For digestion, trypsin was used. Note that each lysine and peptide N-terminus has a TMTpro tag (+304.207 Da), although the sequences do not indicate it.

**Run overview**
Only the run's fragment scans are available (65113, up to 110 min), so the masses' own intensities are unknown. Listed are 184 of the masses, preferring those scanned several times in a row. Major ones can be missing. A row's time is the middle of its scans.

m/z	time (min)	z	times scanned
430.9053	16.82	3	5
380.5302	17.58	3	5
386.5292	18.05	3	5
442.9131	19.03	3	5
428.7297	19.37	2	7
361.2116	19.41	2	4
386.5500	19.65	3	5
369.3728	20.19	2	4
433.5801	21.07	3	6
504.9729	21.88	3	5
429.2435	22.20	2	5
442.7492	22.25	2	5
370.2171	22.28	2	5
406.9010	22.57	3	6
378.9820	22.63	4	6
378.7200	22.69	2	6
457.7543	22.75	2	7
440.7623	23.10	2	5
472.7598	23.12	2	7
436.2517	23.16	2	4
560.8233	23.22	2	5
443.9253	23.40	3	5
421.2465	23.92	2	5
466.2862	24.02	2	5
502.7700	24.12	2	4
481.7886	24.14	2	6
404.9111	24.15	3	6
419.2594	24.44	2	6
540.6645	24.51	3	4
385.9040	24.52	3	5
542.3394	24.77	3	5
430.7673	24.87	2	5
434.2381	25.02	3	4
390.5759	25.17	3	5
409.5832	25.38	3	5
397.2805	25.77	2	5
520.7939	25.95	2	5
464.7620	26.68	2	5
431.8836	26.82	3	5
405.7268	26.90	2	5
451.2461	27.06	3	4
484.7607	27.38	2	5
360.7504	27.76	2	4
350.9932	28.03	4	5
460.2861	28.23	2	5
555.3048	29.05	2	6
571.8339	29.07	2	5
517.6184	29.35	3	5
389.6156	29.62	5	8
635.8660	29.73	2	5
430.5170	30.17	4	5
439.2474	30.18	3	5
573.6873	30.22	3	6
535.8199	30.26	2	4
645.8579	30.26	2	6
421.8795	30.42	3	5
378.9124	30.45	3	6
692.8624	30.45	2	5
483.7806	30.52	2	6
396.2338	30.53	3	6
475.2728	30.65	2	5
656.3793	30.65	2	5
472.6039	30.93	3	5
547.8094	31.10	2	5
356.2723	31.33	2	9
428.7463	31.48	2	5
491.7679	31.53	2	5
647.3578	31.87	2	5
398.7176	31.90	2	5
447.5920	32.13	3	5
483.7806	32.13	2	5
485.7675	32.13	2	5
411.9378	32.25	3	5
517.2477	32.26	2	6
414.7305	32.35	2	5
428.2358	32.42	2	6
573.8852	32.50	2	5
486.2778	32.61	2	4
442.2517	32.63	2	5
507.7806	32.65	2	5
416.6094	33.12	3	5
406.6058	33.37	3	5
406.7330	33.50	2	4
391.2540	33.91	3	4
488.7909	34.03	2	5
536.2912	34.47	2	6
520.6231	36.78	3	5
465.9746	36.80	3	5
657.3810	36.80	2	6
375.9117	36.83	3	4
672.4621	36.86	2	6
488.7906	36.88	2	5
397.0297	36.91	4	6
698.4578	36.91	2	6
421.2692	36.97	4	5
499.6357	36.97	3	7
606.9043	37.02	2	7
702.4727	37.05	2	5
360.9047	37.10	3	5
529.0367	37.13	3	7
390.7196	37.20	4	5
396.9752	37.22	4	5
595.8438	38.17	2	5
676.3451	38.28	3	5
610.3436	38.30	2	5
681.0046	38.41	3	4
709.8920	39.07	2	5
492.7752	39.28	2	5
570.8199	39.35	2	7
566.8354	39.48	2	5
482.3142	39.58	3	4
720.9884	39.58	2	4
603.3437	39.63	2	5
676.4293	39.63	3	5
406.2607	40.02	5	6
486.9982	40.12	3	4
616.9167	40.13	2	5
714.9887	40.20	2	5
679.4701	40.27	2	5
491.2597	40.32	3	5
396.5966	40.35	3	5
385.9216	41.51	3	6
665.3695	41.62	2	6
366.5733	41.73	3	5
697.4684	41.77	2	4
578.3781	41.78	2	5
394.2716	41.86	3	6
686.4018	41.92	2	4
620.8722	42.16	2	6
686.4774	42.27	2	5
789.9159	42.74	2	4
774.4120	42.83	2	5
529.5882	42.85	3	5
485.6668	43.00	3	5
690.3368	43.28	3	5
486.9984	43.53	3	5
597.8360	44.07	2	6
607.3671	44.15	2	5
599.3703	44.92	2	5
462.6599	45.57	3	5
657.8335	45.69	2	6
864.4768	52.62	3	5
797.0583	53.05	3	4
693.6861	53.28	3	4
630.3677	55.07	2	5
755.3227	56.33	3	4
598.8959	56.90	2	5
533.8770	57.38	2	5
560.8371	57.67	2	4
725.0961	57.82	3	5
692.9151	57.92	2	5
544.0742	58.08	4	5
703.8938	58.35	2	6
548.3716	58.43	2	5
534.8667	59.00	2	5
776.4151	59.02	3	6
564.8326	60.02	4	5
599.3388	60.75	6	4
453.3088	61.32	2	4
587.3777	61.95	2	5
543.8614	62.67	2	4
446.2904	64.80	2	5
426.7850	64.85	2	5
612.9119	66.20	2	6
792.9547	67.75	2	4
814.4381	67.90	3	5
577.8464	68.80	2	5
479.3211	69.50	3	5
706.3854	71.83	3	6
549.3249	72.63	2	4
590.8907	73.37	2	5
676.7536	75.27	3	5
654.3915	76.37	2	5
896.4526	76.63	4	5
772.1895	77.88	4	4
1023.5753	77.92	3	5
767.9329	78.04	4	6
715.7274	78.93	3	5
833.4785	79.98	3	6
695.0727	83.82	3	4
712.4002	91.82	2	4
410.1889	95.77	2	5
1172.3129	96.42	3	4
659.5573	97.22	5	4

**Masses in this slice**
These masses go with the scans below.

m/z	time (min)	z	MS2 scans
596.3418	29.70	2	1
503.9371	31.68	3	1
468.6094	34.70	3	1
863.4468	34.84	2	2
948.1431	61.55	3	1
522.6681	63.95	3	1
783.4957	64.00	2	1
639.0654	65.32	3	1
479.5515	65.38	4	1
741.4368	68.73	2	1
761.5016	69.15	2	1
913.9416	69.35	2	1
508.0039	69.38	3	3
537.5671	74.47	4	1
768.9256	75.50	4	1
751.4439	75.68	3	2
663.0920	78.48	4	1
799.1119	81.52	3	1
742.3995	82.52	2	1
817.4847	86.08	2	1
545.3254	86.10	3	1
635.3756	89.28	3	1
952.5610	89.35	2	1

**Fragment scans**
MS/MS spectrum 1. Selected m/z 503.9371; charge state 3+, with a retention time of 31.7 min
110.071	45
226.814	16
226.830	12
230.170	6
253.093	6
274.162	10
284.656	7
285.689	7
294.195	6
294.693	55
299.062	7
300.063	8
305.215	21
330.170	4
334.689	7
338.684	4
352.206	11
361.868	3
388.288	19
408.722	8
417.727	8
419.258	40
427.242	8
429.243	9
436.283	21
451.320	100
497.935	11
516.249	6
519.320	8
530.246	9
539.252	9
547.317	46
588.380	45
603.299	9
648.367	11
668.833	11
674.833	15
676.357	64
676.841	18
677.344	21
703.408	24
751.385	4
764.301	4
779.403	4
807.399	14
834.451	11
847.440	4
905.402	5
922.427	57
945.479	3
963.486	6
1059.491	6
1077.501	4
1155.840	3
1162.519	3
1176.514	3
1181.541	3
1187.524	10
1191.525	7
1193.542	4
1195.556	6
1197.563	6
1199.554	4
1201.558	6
Leading candidate: NQEMDHK
Certainty: 99%
Marked peaks:
- 451.320: y1
- 588.380: y2
- 294.693: y2²⁺
- 703.408: y3
- 352.206: y3²⁺
- 834.451: y4
- 417.727: y4²⁺
- 963.486: y5
- 419.258: b1
- 547.317: b2
- 676.357: b3
- 807.399: b4
- 922.427: b5
- 1059.491: b6
- 530.246: b6²⁺
- 408.722: y4-H2O²⁺
- 945.479: y5-H2O
- 905.402: b5-NH3
- 519.320: a2
- 648.367: a3
- 779.403: a4
- 497.935: precursor-H2O³⁺
- 253.093: int DH
- 110.071: H immonium
- 305.215: cleaved tag

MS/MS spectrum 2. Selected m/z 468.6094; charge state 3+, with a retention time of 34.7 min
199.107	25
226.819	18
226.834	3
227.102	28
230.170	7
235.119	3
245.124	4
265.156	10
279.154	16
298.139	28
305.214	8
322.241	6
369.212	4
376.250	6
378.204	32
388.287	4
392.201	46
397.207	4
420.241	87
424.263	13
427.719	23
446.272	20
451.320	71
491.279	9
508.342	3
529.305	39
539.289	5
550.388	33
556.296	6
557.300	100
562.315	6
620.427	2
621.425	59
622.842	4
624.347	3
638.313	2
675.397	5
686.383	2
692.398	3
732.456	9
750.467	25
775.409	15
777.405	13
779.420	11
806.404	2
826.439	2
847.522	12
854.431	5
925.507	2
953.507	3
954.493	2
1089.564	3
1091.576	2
Leading candidate: DHPEAVK
Certainty: 99%
Marked peaks:
- 451.320: y1
- 550.388: y2
- 621.425: y3
- 750.467: y4
- 847.522: y5
- 424.263: y5²⁺
- 420.241: b1
- 557.300: b2
- 279.154: b2²⁺
- 392.201: b4²⁺
- 854.431: b5
- 427.719: b5²⁺
- 953.507: b6
- 732.456: y4-H2O
- 539.289: b2-H2O
- 529.305: a2
- 826.439: a5
- 925.507: a6
- 199.107: int PE-CO
- 227.102: int PE
- 235.119: int HP
- 298.139: int PEA
- 397.207: int PEAV
- 305.214: cleaved tag

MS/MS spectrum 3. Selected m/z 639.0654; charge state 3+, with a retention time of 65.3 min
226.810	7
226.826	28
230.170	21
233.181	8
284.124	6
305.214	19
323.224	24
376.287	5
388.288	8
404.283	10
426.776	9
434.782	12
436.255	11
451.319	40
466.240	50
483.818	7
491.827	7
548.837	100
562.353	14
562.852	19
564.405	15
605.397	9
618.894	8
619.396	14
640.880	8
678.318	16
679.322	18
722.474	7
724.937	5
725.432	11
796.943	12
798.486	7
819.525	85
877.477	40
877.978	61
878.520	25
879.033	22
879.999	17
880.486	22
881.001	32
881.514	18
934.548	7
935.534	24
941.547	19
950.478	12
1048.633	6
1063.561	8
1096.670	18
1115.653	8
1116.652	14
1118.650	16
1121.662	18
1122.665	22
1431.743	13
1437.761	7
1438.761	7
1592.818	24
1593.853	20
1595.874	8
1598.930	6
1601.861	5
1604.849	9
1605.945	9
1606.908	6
Leading candidate: MKIDPSAIK
Certainty: 99%
Marked peaks:
- 451.319: y1
- 564.405: y2
- 722.474: y4
- 819.525: y5
- 934.548: y6
- 436.255: b1
- 434.782: b2²⁺
- 1096.670: b4
- 548.837: b4²⁺
- 640.880: b6²⁺
- 305.214: cleaved tag

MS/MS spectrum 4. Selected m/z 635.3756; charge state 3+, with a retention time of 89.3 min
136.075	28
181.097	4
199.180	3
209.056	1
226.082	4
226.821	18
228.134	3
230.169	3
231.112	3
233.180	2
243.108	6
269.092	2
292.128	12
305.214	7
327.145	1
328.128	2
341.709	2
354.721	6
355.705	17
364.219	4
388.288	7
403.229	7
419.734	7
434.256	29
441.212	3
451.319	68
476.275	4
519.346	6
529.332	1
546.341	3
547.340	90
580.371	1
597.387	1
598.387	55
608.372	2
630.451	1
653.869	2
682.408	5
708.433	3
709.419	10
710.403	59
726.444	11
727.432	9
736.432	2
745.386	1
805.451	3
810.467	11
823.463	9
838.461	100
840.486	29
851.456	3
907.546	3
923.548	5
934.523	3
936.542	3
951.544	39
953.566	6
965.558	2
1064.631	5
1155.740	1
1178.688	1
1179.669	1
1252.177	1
Leading candidate: EIYQLINQFK
Certainty: 99%
Marked peaks:
- 451.319: y1
- 598.387: y2
- 726.444: y3
- 840.486: y4
- 953.566: y5
- 434.256: b1
- 547.340: b2
- 710.403: b3
- 838.461: b4
- 951.544: b5
- 1064.631: b6
- 708.433: y3-H2O
- 709.419: y3-NH3
- 823.463: y4-NH3
- 936.542: y5-NH3
- 529.332: b2-H2O
- 934.523: b5-NH3
- 519.346: a2
- 682.408: a3
- 810.467: a4
- 923.548: a5
- 228.134: int IN
- 243.108: int NQ
- 292.128: int YQ
- 136.075: Y immonium
- 305.214: cleaved tag

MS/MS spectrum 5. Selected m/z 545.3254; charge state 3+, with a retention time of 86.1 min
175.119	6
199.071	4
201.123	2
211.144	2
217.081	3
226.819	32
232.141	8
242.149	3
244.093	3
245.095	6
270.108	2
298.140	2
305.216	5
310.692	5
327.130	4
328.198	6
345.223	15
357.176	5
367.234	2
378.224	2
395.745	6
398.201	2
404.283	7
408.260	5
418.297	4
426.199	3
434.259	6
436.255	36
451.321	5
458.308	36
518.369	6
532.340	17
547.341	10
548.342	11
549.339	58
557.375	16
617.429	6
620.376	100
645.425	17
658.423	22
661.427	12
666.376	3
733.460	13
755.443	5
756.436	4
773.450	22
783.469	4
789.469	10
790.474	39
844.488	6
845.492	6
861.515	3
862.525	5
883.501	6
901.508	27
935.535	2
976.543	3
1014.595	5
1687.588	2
Leading candidate: MIALGADTVLLGR
Certainty: 99%
Marked peaks:
- 175.119: y1
- 232.141: y2
- 345.223: y3
- 458.308: y4
- 557.375: y5
- 658.423: y6
- 773.450: y7
- 844.488: y8
- 901.508: y9
- 1014.595: y10
- 436.255: b1
- 549.339: b2
- 620.376: b3
- 733.460: b4
- 790.474: b5
- 861.515: b6
- 976.543: b7
- 328.198: y3-NH3
- 755.443: y7-H2O
- 378.224: y7-H2O²⁺
- 883.501: y9-H2O
- 408.260: a1
- 199.071: int DT-H2O
- 201.123: int TV
- 217.081: int DT
- 242.149: int ALG
- 244.093: int GAD
- 357.176: int LGAD
- 305.216: cleaved tag
- 845.492: y8 M+1

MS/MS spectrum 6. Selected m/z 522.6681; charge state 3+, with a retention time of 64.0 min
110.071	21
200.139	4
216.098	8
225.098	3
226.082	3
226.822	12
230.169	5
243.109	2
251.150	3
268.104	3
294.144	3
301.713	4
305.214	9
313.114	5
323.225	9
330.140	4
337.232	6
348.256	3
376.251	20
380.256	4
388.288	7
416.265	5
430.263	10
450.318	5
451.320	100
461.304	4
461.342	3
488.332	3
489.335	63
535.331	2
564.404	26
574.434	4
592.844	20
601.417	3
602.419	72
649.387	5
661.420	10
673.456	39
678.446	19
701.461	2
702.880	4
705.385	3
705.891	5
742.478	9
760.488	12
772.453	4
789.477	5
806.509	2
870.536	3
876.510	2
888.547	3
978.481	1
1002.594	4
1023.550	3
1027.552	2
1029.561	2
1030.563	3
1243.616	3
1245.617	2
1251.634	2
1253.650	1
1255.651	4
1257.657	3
Leading candidate: ALLASQNIK
Certainty: 99%
Marked peaks:
- 451.320: y1
- 564.404: y2
- 678.446: y3
- 806.509: y4
- 376.251: b1
- 489.335: b2
- 602.419: b3
- 673.456: b4
- 760.488: b5
- 888.547: b6
- 1002.594: b7
- 661.420: y3-NH3
- 789.477: y4-NH3
- 876.510: y5-NH3
- 742.478: b5-H2O
- 870.536: b6-H2O
- 348.256: a1
- 461.342: a2
- 216.098: int SQ
- 243.109: int QN
- 330.140: int SQN
- 305.214: cleaved tag

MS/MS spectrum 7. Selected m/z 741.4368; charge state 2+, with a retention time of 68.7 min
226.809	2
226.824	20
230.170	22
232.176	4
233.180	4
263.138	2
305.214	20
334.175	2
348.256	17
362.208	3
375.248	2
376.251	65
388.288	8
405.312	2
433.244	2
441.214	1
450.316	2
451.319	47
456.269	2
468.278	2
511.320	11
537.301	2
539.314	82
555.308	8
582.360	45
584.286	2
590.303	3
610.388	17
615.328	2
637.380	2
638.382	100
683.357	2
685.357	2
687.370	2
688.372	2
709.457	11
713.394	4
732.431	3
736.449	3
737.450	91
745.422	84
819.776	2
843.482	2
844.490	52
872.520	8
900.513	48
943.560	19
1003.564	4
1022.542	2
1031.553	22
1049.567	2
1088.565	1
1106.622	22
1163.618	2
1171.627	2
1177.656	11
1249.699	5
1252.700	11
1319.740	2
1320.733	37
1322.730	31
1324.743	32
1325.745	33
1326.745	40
Leading candidate: AYVVYMK
Certainty: 99%
Marked peaks:
- 451.319: y1
- 582.360: y2
- 745.422: y3
- 844.490: y4
- 943.560: y5
- 1106.622: y6
- 376.251: b1
- 539.314: b2
- 638.382: b3
- 737.450: b4
- 900.513: b5
- 1031.553: b6
- 348.256: a1
- 511.320: a2
- 610.388: a3
- 709.457: a4
- 872.520: a5
- 1003.564: a6
- 732.431: precursor-H2O²⁺
- 263.138: int YV
- 362.208: int YVV
- 305.214: cleaved tag

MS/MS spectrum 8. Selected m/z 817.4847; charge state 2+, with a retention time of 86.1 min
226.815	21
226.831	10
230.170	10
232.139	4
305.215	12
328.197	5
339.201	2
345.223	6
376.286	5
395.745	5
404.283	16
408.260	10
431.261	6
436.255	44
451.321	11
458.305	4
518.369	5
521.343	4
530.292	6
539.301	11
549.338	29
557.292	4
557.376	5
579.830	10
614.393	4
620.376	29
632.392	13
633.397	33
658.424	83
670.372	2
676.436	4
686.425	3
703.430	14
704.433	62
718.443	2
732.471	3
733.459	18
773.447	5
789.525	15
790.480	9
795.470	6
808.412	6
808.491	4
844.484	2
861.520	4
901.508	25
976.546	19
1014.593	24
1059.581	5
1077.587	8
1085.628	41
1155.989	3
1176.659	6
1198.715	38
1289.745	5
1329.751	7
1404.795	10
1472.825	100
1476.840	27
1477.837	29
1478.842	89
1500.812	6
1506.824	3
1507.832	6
Same neutral mass as scan 5, in a different charge state and at about the same time. Recurring here: that scan's y3, y4, y5, y6, y7, y8, y9 and y10.
Leading candidate: MIALGADTVLLGR
Certainty: 99%
Marked peaks:
- 232.139: y2
- 345.223: y3
- 458.305: y4
- 557.376: y5
- 658.424: y6
- 773.447: y7
- 844.484: y8
- 901.508: y9
- 1014.593: y10
- 1085.628: y11
- 1198.715: y12
- 436.255: b1
- 549.338: b2
- 620.376: b3
- 733.459: b4
- 790.480: b5
- 861.520: b6
- 976.546: b7
- 1077.587: b8
- 1176.659: b9
- 1289.745: b10
- 328.197: y3-NH3
- 1059.581: b8-H2O
- 408.260: a1
- 521.343: a2
- 305.215: cleaved tag

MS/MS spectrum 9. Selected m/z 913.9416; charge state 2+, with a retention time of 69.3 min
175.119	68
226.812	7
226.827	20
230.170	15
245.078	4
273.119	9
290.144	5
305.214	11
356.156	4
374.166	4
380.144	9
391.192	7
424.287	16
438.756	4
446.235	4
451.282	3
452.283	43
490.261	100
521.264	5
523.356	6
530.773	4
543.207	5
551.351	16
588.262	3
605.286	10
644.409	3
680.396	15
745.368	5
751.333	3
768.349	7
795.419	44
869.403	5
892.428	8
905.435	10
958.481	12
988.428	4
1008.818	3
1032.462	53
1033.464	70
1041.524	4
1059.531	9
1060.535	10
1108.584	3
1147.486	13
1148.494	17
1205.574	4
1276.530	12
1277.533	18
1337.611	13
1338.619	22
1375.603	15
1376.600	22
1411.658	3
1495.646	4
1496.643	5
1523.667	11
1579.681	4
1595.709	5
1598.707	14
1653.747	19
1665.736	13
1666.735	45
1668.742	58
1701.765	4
Leading candidate: FVEDYTYDVTDR
Certainty: 99%
Marked peaks:
- 175.119: y1
- 290.144: y2
- 391.192: y3
- 490.261: y4
- 605.286: y5
- 768.349: y6
- 869.403: y7
- 1032.462: y8
- 1147.486: y9
- 1276.530: y10
- 1375.603: y11
- 452.283: b1
- 551.351: b2
- 680.396: b3
- 795.419: b4
- 958.481: b5
- 1059.531: b6
- 1337.611: b8
- 273.119: y2-NH3
- 374.166: y3-NH3
- 588.262: y5-NH3
- 751.333: y6-NH3
- 1041.524: b6-H2O
- 424.287: a1
- 523.356: a2
- 905.435: precursor-NH3²⁺
- 245.078: int ED
- 380.144: int DYT
- 543.207: int DYTY
- 305.214: cleaved tag
- 1060.535: b6 M+1
- 1148.494: y9 M+1
- 1277.533: y10 M+1
- 1376.600: y11 M+1

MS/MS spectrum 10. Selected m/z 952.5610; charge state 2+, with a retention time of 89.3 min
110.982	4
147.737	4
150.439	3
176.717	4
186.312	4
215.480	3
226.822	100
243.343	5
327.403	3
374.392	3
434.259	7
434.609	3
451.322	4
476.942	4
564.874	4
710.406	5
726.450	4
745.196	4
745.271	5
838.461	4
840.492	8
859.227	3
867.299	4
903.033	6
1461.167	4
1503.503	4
Same neutral mass as scan 4, in a different charge state and at about the same time. The peaks in common include that scan's b1, b3, b4, y1, y3 and y4.
Leading candidate: EIYQLINQFK
Certainty: 99%
Marked peaks:
- 451.322: y1
- 726.450: y3
- 840.492: y4
- 434.259: b1
- 710.406: b3
- 838.461: b4

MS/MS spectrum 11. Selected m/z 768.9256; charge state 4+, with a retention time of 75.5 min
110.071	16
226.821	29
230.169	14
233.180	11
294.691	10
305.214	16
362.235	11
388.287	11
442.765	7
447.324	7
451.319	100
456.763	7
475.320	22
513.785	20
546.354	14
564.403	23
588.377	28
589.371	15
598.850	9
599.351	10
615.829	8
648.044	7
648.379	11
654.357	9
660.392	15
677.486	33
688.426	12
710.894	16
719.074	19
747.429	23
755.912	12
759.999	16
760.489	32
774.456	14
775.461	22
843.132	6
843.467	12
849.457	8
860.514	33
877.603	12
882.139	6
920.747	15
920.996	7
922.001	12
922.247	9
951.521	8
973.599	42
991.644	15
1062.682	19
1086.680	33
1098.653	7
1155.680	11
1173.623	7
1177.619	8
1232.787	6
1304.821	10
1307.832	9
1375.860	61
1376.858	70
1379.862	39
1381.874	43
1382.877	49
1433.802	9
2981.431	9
Leading candidate: GNLVSHNFGPAQIFMGPAPEKPR
Certainty: 90%
Marked peaks:
- 1098.653: y7
- 1155.680: y8
- 1433.802: y10
- 922.001: y14²⁺
- 362.235: b1
- 589.371: b3
- 688.426: b4
- 775.461: b5
- 456.763: b6²⁺
- 513.785: b7²⁺
- 1173.623: b8
- 615.829: b9²⁺
- 110.071: H immonium
- 305.214: cleaved tag

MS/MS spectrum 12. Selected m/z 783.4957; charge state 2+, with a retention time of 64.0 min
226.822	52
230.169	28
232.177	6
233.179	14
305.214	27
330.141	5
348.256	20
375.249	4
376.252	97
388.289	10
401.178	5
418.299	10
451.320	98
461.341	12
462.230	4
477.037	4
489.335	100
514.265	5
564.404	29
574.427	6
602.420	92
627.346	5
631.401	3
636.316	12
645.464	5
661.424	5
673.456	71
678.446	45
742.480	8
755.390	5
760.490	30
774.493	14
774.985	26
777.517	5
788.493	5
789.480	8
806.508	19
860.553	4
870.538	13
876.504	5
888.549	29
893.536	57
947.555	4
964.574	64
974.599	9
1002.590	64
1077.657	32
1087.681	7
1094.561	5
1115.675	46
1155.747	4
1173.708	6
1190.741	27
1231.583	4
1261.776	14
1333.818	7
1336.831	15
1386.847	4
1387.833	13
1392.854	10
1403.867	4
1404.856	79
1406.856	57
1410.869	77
The same neutral mass as scan 6, at another charge and at about the same time. The peaks in common include that scan's b4, b5, b6, b7, y1, y2, y3 and y4.
Leading candidate: ALLASQNIK
Certainty: 99%
Marked peaks:
- 451.320: y1
- 564.404: y2
- 678.446: y3
- 806.508: y4
- 893.536: y5
- 964.574: y6
- 1077.657: y7
- 1190.741: y8
- 376.252: b1
- 489.335: b2
- 602.420: b3
- 673.456: b4
- 760.490: b5
- 888.549: b6
- 1002.590: b7
- 1115.675: b8
- 661.424: y3-NH3
- 788.493: y4-H2O
- 789.480: y4-NH3
- 876.504: y5-NH3
- 947.555: y6-NH3
- 1173.708: y8-NH3
- 742.480: b5-H2O
- 870.538: b6-H2O
- 348.256: a1
- 461.341: a2
- 574.427: a3
- 645.464: a4
- 860.553: a6
- 974.599: a7
- 1087.681: a8
- 774.493: precursor-H2O²⁺
- 774.985: precursor-NH3²⁺
- 330.141: int SQN
- 401.178: int ASQN
- 305.214: cleaved tag

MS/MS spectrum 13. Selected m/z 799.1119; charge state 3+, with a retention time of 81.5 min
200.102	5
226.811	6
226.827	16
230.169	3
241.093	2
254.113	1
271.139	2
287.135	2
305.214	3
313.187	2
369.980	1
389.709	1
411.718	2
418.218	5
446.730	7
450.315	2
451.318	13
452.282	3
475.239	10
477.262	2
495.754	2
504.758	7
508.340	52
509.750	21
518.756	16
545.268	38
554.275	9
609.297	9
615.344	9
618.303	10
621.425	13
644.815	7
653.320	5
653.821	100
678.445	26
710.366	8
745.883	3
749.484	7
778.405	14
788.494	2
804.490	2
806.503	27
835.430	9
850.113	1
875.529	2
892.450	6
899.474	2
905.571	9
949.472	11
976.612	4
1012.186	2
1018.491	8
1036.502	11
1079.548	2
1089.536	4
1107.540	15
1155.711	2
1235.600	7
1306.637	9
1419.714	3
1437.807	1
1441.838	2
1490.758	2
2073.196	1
Leading candidate: FYYGGGSAQALAVGAGLGK
Certainty: 99%
Marked peaks:
- 451.318: y1
- 508.340: y2
- 621.425: y3
- 678.445: y4
- 749.484: y5
- 806.503: y6
- 905.571: y7
- 976.612: y8
- 452.282: b1
- 615.344: b2
- 778.405: b3
- 835.430: b4
- 892.450: b5
- 949.472: b6
- 1036.502: b7
- 1107.540: b8
- 1235.600: b9
- 1306.637: b10
- 1419.714: b11
- 1490.758: b12
- 1018.491: b7-H2O
- 1089.536: b8-H2O
- 1079.548: a8
- 200.102: int AQ
- 271.139: int AQA
- 287.135: int SAQ
- 313.187: int QAL
- 305.214: cleaved tag

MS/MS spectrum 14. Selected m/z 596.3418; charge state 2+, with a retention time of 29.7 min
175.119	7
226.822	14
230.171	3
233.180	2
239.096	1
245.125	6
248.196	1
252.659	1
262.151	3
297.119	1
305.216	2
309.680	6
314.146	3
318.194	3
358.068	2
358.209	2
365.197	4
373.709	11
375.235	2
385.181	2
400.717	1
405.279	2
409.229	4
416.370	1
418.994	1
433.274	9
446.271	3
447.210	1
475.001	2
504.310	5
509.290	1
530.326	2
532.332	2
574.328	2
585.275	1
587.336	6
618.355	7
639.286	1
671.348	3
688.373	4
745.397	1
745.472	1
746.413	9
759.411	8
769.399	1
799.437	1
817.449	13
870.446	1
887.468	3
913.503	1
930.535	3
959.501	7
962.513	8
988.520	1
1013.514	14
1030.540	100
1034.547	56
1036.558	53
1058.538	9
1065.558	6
Leading candidate: QANQALSR
Certainty: 99%
Marked peaks:
- 175.119: y1
- 262.151: y2
- 375.235: y3
- 446.271: y4
- 574.328: y5
- 688.373: y6
- 759.411: y7
- 433.274: b1
- 504.310: b2
- 618.355: b3
- 746.413: b4
- 817.449: b5
- 930.535: b6
- 245.125: y2-NH3
- 358.209: y3-NH3
- 671.348: y6-NH3
- 799.437: b5-H2O
- 913.503: b6-NH3
- 405.279: a1
- 587.336: precursor-H2O²⁺
- 314.146: int ANQ
- 385.181: int ANQA
- 305.216: cleaved tag

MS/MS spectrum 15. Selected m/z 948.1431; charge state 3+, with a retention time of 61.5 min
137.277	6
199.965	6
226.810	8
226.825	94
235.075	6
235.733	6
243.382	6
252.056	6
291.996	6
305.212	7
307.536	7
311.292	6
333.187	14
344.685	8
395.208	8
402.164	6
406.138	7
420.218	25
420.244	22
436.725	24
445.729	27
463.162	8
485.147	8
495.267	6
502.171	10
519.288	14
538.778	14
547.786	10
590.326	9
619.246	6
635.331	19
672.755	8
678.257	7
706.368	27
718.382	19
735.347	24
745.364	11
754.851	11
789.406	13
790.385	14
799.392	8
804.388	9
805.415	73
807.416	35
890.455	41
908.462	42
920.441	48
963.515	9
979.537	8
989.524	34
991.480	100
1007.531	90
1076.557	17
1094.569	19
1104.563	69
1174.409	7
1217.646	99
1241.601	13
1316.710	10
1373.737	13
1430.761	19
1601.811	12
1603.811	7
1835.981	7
Leading candidate: N[Deamidated]GGTATTVSM[Oxidation]GNGGVLLADSGAAVSGTR
Certainty: 98%
Marked peaks:
- 333.187: y3
- 420.218: y4
- 519.288: y5
- 590.326: y6
- 718.382: y8
- 805.415: y9
- 920.441: y10
- 991.480: y11
- 1104.563: y12
- 1217.646: y13
- 1316.710: y14
- 1373.737: y15
- 1430.761: y16
- 1601.811: y18
- 420.244: b1
- 635.331: b4
- 706.368: b5
- 807.416: b6
- 908.462: b7
- 1007.531: b8
- 1094.569: b9
- 1241.601: b10
- 789.406: b6-H2O
- 790.385: b6-NH3
- 890.455: b7-H2O
- 989.524: b8-H2O
- 1076.557: b9-H2O
- 979.537: a8
- 235.075: int SM[Oxidation]
- 406.138: int SM[Oxidation]GN
- 305.212: cleaved tag

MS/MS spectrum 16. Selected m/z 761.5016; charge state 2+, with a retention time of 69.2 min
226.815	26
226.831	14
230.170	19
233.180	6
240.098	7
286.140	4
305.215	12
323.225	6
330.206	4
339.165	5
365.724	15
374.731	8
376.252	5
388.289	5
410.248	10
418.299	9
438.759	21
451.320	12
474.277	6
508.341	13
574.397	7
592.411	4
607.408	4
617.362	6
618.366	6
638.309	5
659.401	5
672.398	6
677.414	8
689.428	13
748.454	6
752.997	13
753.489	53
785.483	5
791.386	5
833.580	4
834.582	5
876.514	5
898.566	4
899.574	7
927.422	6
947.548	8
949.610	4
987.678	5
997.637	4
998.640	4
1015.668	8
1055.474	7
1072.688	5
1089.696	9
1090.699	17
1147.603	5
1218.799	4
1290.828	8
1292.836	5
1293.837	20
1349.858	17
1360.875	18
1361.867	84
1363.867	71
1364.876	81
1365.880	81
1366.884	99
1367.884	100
Leading candidate: LRDILVGK
Certainty: 90%
Marked peaks:
- 451.320: y1
- 508.341: y2
- 607.408: y3
- 833.580: y5
- 418.299: b1
- 574.397: b2
- 689.428: b3
- 672.398: b3-NH3
- 785.483: b4-NH3
- 898.566: b5-NH3
- 997.637: b6-NH3
- 752.997: precursor-NH3²⁺
- 305.215: cleaved tag
- 998.640: b6-NH3 M+1

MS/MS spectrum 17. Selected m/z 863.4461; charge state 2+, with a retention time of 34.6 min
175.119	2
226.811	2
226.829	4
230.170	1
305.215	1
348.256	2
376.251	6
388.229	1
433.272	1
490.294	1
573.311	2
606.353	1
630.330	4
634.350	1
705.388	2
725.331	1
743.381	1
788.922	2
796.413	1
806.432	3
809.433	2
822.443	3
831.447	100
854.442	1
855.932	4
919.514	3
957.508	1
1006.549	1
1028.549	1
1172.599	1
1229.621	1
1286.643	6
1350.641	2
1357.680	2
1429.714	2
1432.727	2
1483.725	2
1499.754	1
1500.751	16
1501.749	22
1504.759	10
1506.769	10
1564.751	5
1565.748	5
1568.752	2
Leading candidate: AGGGSATLSM[Oxidation]GQAAAR
Certainty: 90%
Marked peaks:
- 175.119: y1
- 388.229: y4
- 573.311: y6
- 1350.641: y15
- 376.251: b1
- 433.272: b2
- 490.294: b3
- 634.350: b5
- 705.388: b6
- 806.432: b7
- 919.514: b8
- 1006.549: b9
- 743.381: y8-CH4SO
- 957.508: y10-CH4SO
- 1028.549: y11-CH4SO
- 1172.599: y13-CH4SO
- 1229.621: y14-CH4SO
- 1286.643: y15-CH4SO
- 348.256: a1
- 606.353: a5
- 831.447: precursor-CH4SO²⁺
- 854.442: precursor-H2O²⁺
- 305.215: cleaved tag

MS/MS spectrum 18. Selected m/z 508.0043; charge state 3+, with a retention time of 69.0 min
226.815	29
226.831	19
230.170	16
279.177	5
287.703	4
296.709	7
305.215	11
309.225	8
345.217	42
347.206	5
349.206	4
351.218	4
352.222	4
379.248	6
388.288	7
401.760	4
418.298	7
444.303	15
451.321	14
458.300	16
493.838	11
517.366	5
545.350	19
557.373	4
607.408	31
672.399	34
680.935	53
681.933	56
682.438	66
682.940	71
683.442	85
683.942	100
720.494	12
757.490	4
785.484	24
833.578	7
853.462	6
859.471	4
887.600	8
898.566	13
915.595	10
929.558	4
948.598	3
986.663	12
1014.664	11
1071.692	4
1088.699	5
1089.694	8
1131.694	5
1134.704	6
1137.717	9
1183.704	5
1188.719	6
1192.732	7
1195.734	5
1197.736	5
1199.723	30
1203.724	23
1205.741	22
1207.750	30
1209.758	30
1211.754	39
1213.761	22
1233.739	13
Same neutral mass as scan 16, at another charge and at about the same time. The peaks in common include scan 16's b1, y1, y3 and y5.
Leading candidate: LRDILVGK
Certainty: 99%
Marked peaks:
- 451.321: y1
- 607.408: y3
- 720.494: y4
- 833.578: y5
- 948.598: y6
- 418.298: b1
- 287.703: b2²⁺
- 345.217: b3²⁺
- 401.760: b4²⁺
- 915.595: b5
- 458.300: b5²⁺
- 1014.664: b6
- 1071.692: b7
- 557.373: b2-NH3
- 672.399: b3-NH3
- 785.484: b4-NH3
- 898.566: b5-NH3
- 887.600: a5
- 986.663: a6
- 305.215: cleaved tag

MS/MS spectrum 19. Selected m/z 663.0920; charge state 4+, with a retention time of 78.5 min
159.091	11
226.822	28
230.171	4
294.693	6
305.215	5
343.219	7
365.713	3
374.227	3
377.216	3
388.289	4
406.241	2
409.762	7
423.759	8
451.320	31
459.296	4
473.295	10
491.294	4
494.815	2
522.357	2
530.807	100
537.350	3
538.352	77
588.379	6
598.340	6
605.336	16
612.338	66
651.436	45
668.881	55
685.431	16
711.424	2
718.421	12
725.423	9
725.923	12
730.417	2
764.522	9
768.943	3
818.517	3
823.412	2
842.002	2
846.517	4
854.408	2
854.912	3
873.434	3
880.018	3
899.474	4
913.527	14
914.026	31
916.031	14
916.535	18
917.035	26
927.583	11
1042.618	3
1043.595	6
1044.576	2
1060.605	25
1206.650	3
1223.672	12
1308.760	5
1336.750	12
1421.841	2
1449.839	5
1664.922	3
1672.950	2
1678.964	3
Leading candidate: WNIWTGETHYDAWPHK
Certainty: 90%
Marked peaks:
- 451.320: y1
- 588.379: y2
- 294.693: y2²⁺
- 685.431: y3
- 343.219: y3²⁺
- 873.434: y12²⁺
- 491.294: b1
- 605.336: b2
- 718.421: b3
- 854.408: b11²⁺
- 159.091: W immonium
- 305.215: cleaved tag
- 854.912: b11²⁺ M+1
Apparently also in the isolation window: RAQSVVDYLISK/3 at m/z 663.07, with y2 538.352, y3 651.436, y4 764.522, b5 846.517, y5 927.583, b7 1060.605, b8 1223.672, b9 1336.750, b10 1449.839

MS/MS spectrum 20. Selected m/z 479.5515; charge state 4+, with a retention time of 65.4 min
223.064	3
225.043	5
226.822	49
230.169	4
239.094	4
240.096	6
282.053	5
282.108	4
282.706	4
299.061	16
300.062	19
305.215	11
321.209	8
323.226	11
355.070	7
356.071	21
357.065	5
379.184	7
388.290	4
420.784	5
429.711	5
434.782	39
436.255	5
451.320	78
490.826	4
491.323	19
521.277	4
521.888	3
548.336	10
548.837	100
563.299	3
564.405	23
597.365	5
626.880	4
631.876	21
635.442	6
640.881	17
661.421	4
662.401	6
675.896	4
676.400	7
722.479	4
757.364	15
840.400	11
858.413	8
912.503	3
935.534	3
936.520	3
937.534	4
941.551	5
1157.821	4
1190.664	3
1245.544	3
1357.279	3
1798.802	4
Same neutral mass as scan 3, at another charge and at about the same time. Recurring here: that scan's b1, b2²⁺, b4²⁺, b6²⁺, y1, y2 and y4.
Leading candidate: MKIDPSAIK
Certainty: 99%
Marked peaks:
- 451.320: y1
- 564.405: y2
- 282.706: y2²⁺
- 635.442: y3
- 722.479: y4
- 436.255: b1
- 434.782: b2²⁺
- 491.323: b3²⁺
- 548.837: b4²⁺
- 597.365: b5²⁺
- 640.881: b6²⁺
- 676.400: b7²⁺
- 631.876: b6-H2O²⁺
- 661.421: int KID
- 305.215: cleaved tag

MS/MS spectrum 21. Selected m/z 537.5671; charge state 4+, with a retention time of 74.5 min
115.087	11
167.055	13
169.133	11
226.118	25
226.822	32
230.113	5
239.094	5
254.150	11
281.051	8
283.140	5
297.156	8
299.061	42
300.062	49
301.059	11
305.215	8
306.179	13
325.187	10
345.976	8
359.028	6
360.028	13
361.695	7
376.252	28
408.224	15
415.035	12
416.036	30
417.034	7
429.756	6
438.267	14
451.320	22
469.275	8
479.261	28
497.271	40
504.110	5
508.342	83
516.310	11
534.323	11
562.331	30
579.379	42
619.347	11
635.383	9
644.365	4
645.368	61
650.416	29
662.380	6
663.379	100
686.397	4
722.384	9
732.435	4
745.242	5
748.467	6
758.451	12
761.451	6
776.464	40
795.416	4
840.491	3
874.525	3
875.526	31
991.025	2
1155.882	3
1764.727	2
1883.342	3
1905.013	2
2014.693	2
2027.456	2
Leading candidate: AWTIPVGATAPQAAGK
Certainty: 99%
Marked peaks:
- 451.320: y1
- 508.342: y2
- 579.379: y3
- 650.416: y4
- 875.526: y6
- 438.267: y6²⁺
- 686.397: y12²⁺
- 376.252: b1
- 562.331: b2
- 663.379: b3
- 776.464: b4
- 761.451: y5-NH3
- 429.756: y6-NH3²⁺
- 645.368: b3-H2O
- 758.451: b4-H2O
- 635.383: a3
- 748.467: a4
- 226.118: int PQ
- 230.113: int GAT
- 254.150: int PVG
- 297.156: int APQ
- 325.187: int PVGA
- 497.271: int PVGATA
- 305.215: cleaved tag

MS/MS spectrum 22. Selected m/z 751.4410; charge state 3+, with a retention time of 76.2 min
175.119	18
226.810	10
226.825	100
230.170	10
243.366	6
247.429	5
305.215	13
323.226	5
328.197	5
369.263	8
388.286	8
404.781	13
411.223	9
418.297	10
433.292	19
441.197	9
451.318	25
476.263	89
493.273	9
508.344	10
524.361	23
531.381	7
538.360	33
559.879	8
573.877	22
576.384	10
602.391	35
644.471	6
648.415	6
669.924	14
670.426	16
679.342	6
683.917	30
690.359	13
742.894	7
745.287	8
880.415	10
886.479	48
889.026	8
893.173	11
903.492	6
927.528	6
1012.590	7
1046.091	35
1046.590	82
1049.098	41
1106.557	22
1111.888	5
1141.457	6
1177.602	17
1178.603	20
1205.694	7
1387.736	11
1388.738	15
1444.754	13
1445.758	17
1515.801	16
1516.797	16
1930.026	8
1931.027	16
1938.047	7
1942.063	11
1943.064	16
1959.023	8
Leading candidate: KAGPLAGYPVVDMGIR
Certainty: 99%
Marked peaks:
- 175.119: y1
- 476.263: y4
- 690.359: y6
- 886.479: y8
- 1106.557: y10
- 1177.602: y11
- 1387.736: y13
- 1444.754: y14
- 1515.801: y15
- 369.263: b1²⁺
- 404.781: b2²⁺
- 433.292: b3²⁺
- 538.360: b5²⁺
- 573.877: b6²⁺
- 602.391: b7²⁺
- 683.917: b8²⁺
- 889.026: b12²⁺
- 328.197: y3-NH3
- 411.223: int PVVD
- 305.215: cleaved tag
- 1178.603: y11 M+1
- 1388.738: y13 M+1
- 1445.758: y14 M+1
- 1516.797: y15 M+1

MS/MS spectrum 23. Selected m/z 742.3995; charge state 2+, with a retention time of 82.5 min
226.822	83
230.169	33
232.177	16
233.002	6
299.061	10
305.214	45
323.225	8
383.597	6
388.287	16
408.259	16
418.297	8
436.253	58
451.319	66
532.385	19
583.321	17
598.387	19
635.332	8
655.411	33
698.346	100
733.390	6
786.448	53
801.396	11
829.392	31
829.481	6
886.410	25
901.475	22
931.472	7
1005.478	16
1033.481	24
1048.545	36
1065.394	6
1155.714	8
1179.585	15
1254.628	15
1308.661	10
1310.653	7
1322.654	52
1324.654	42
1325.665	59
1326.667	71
Leading candidate: MFDMGFK
Certainty: 99%
Marked peaks:
- 451.319: y1
- 598.387: y2
- 655.411: y3
- 786.448: y4
- 901.475: y5
- 1048.545: y6
- 436.253: b1
- 583.321: b2
- 698.346: b3
- 829.392: b4
- 886.410: b5
- 1033.481: b6
- 408.259: a1
- 801.396: a4
- 1005.478: a6
- 733.390: precursor-H2O²⁺
- 305.214: cleaved tag

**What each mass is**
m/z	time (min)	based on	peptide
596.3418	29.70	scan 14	QANQALSR
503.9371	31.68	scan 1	NQEMDHK
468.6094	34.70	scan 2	DHPEAVK
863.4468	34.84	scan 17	AGGGSATLSM[Oxidation]GQAAAR
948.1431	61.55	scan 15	N[Deamidated]GGTATTVSM[Oxidation]GNGGVLLADSGAAVSGTR
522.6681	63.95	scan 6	ALLASQNIK
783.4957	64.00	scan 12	ALLASQNIK
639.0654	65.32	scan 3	MKIDPSAIK
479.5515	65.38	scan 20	MKIDPSAIK
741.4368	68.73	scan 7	AYVVYMK
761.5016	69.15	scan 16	LRDILVGK
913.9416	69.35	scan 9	FVEDYTYDVTDR
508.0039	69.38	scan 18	LRDILVGK
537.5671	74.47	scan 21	AWTIPVGATAPQAAGK
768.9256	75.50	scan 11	GNLVSHNFGPAQIFMGPAPEKPR
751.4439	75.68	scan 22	KAGPLAGYPVVDMGIR
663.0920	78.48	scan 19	WNIWTGETHYDAWPHK
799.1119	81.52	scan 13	FYYGGGSAQALAVGAGLGK
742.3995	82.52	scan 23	MFDMGFK
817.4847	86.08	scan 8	MIALGADTVLLGR
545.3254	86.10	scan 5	MIALGADTVLLGR
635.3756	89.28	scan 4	EIYQLINQFK
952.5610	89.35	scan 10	EIYQLINQFK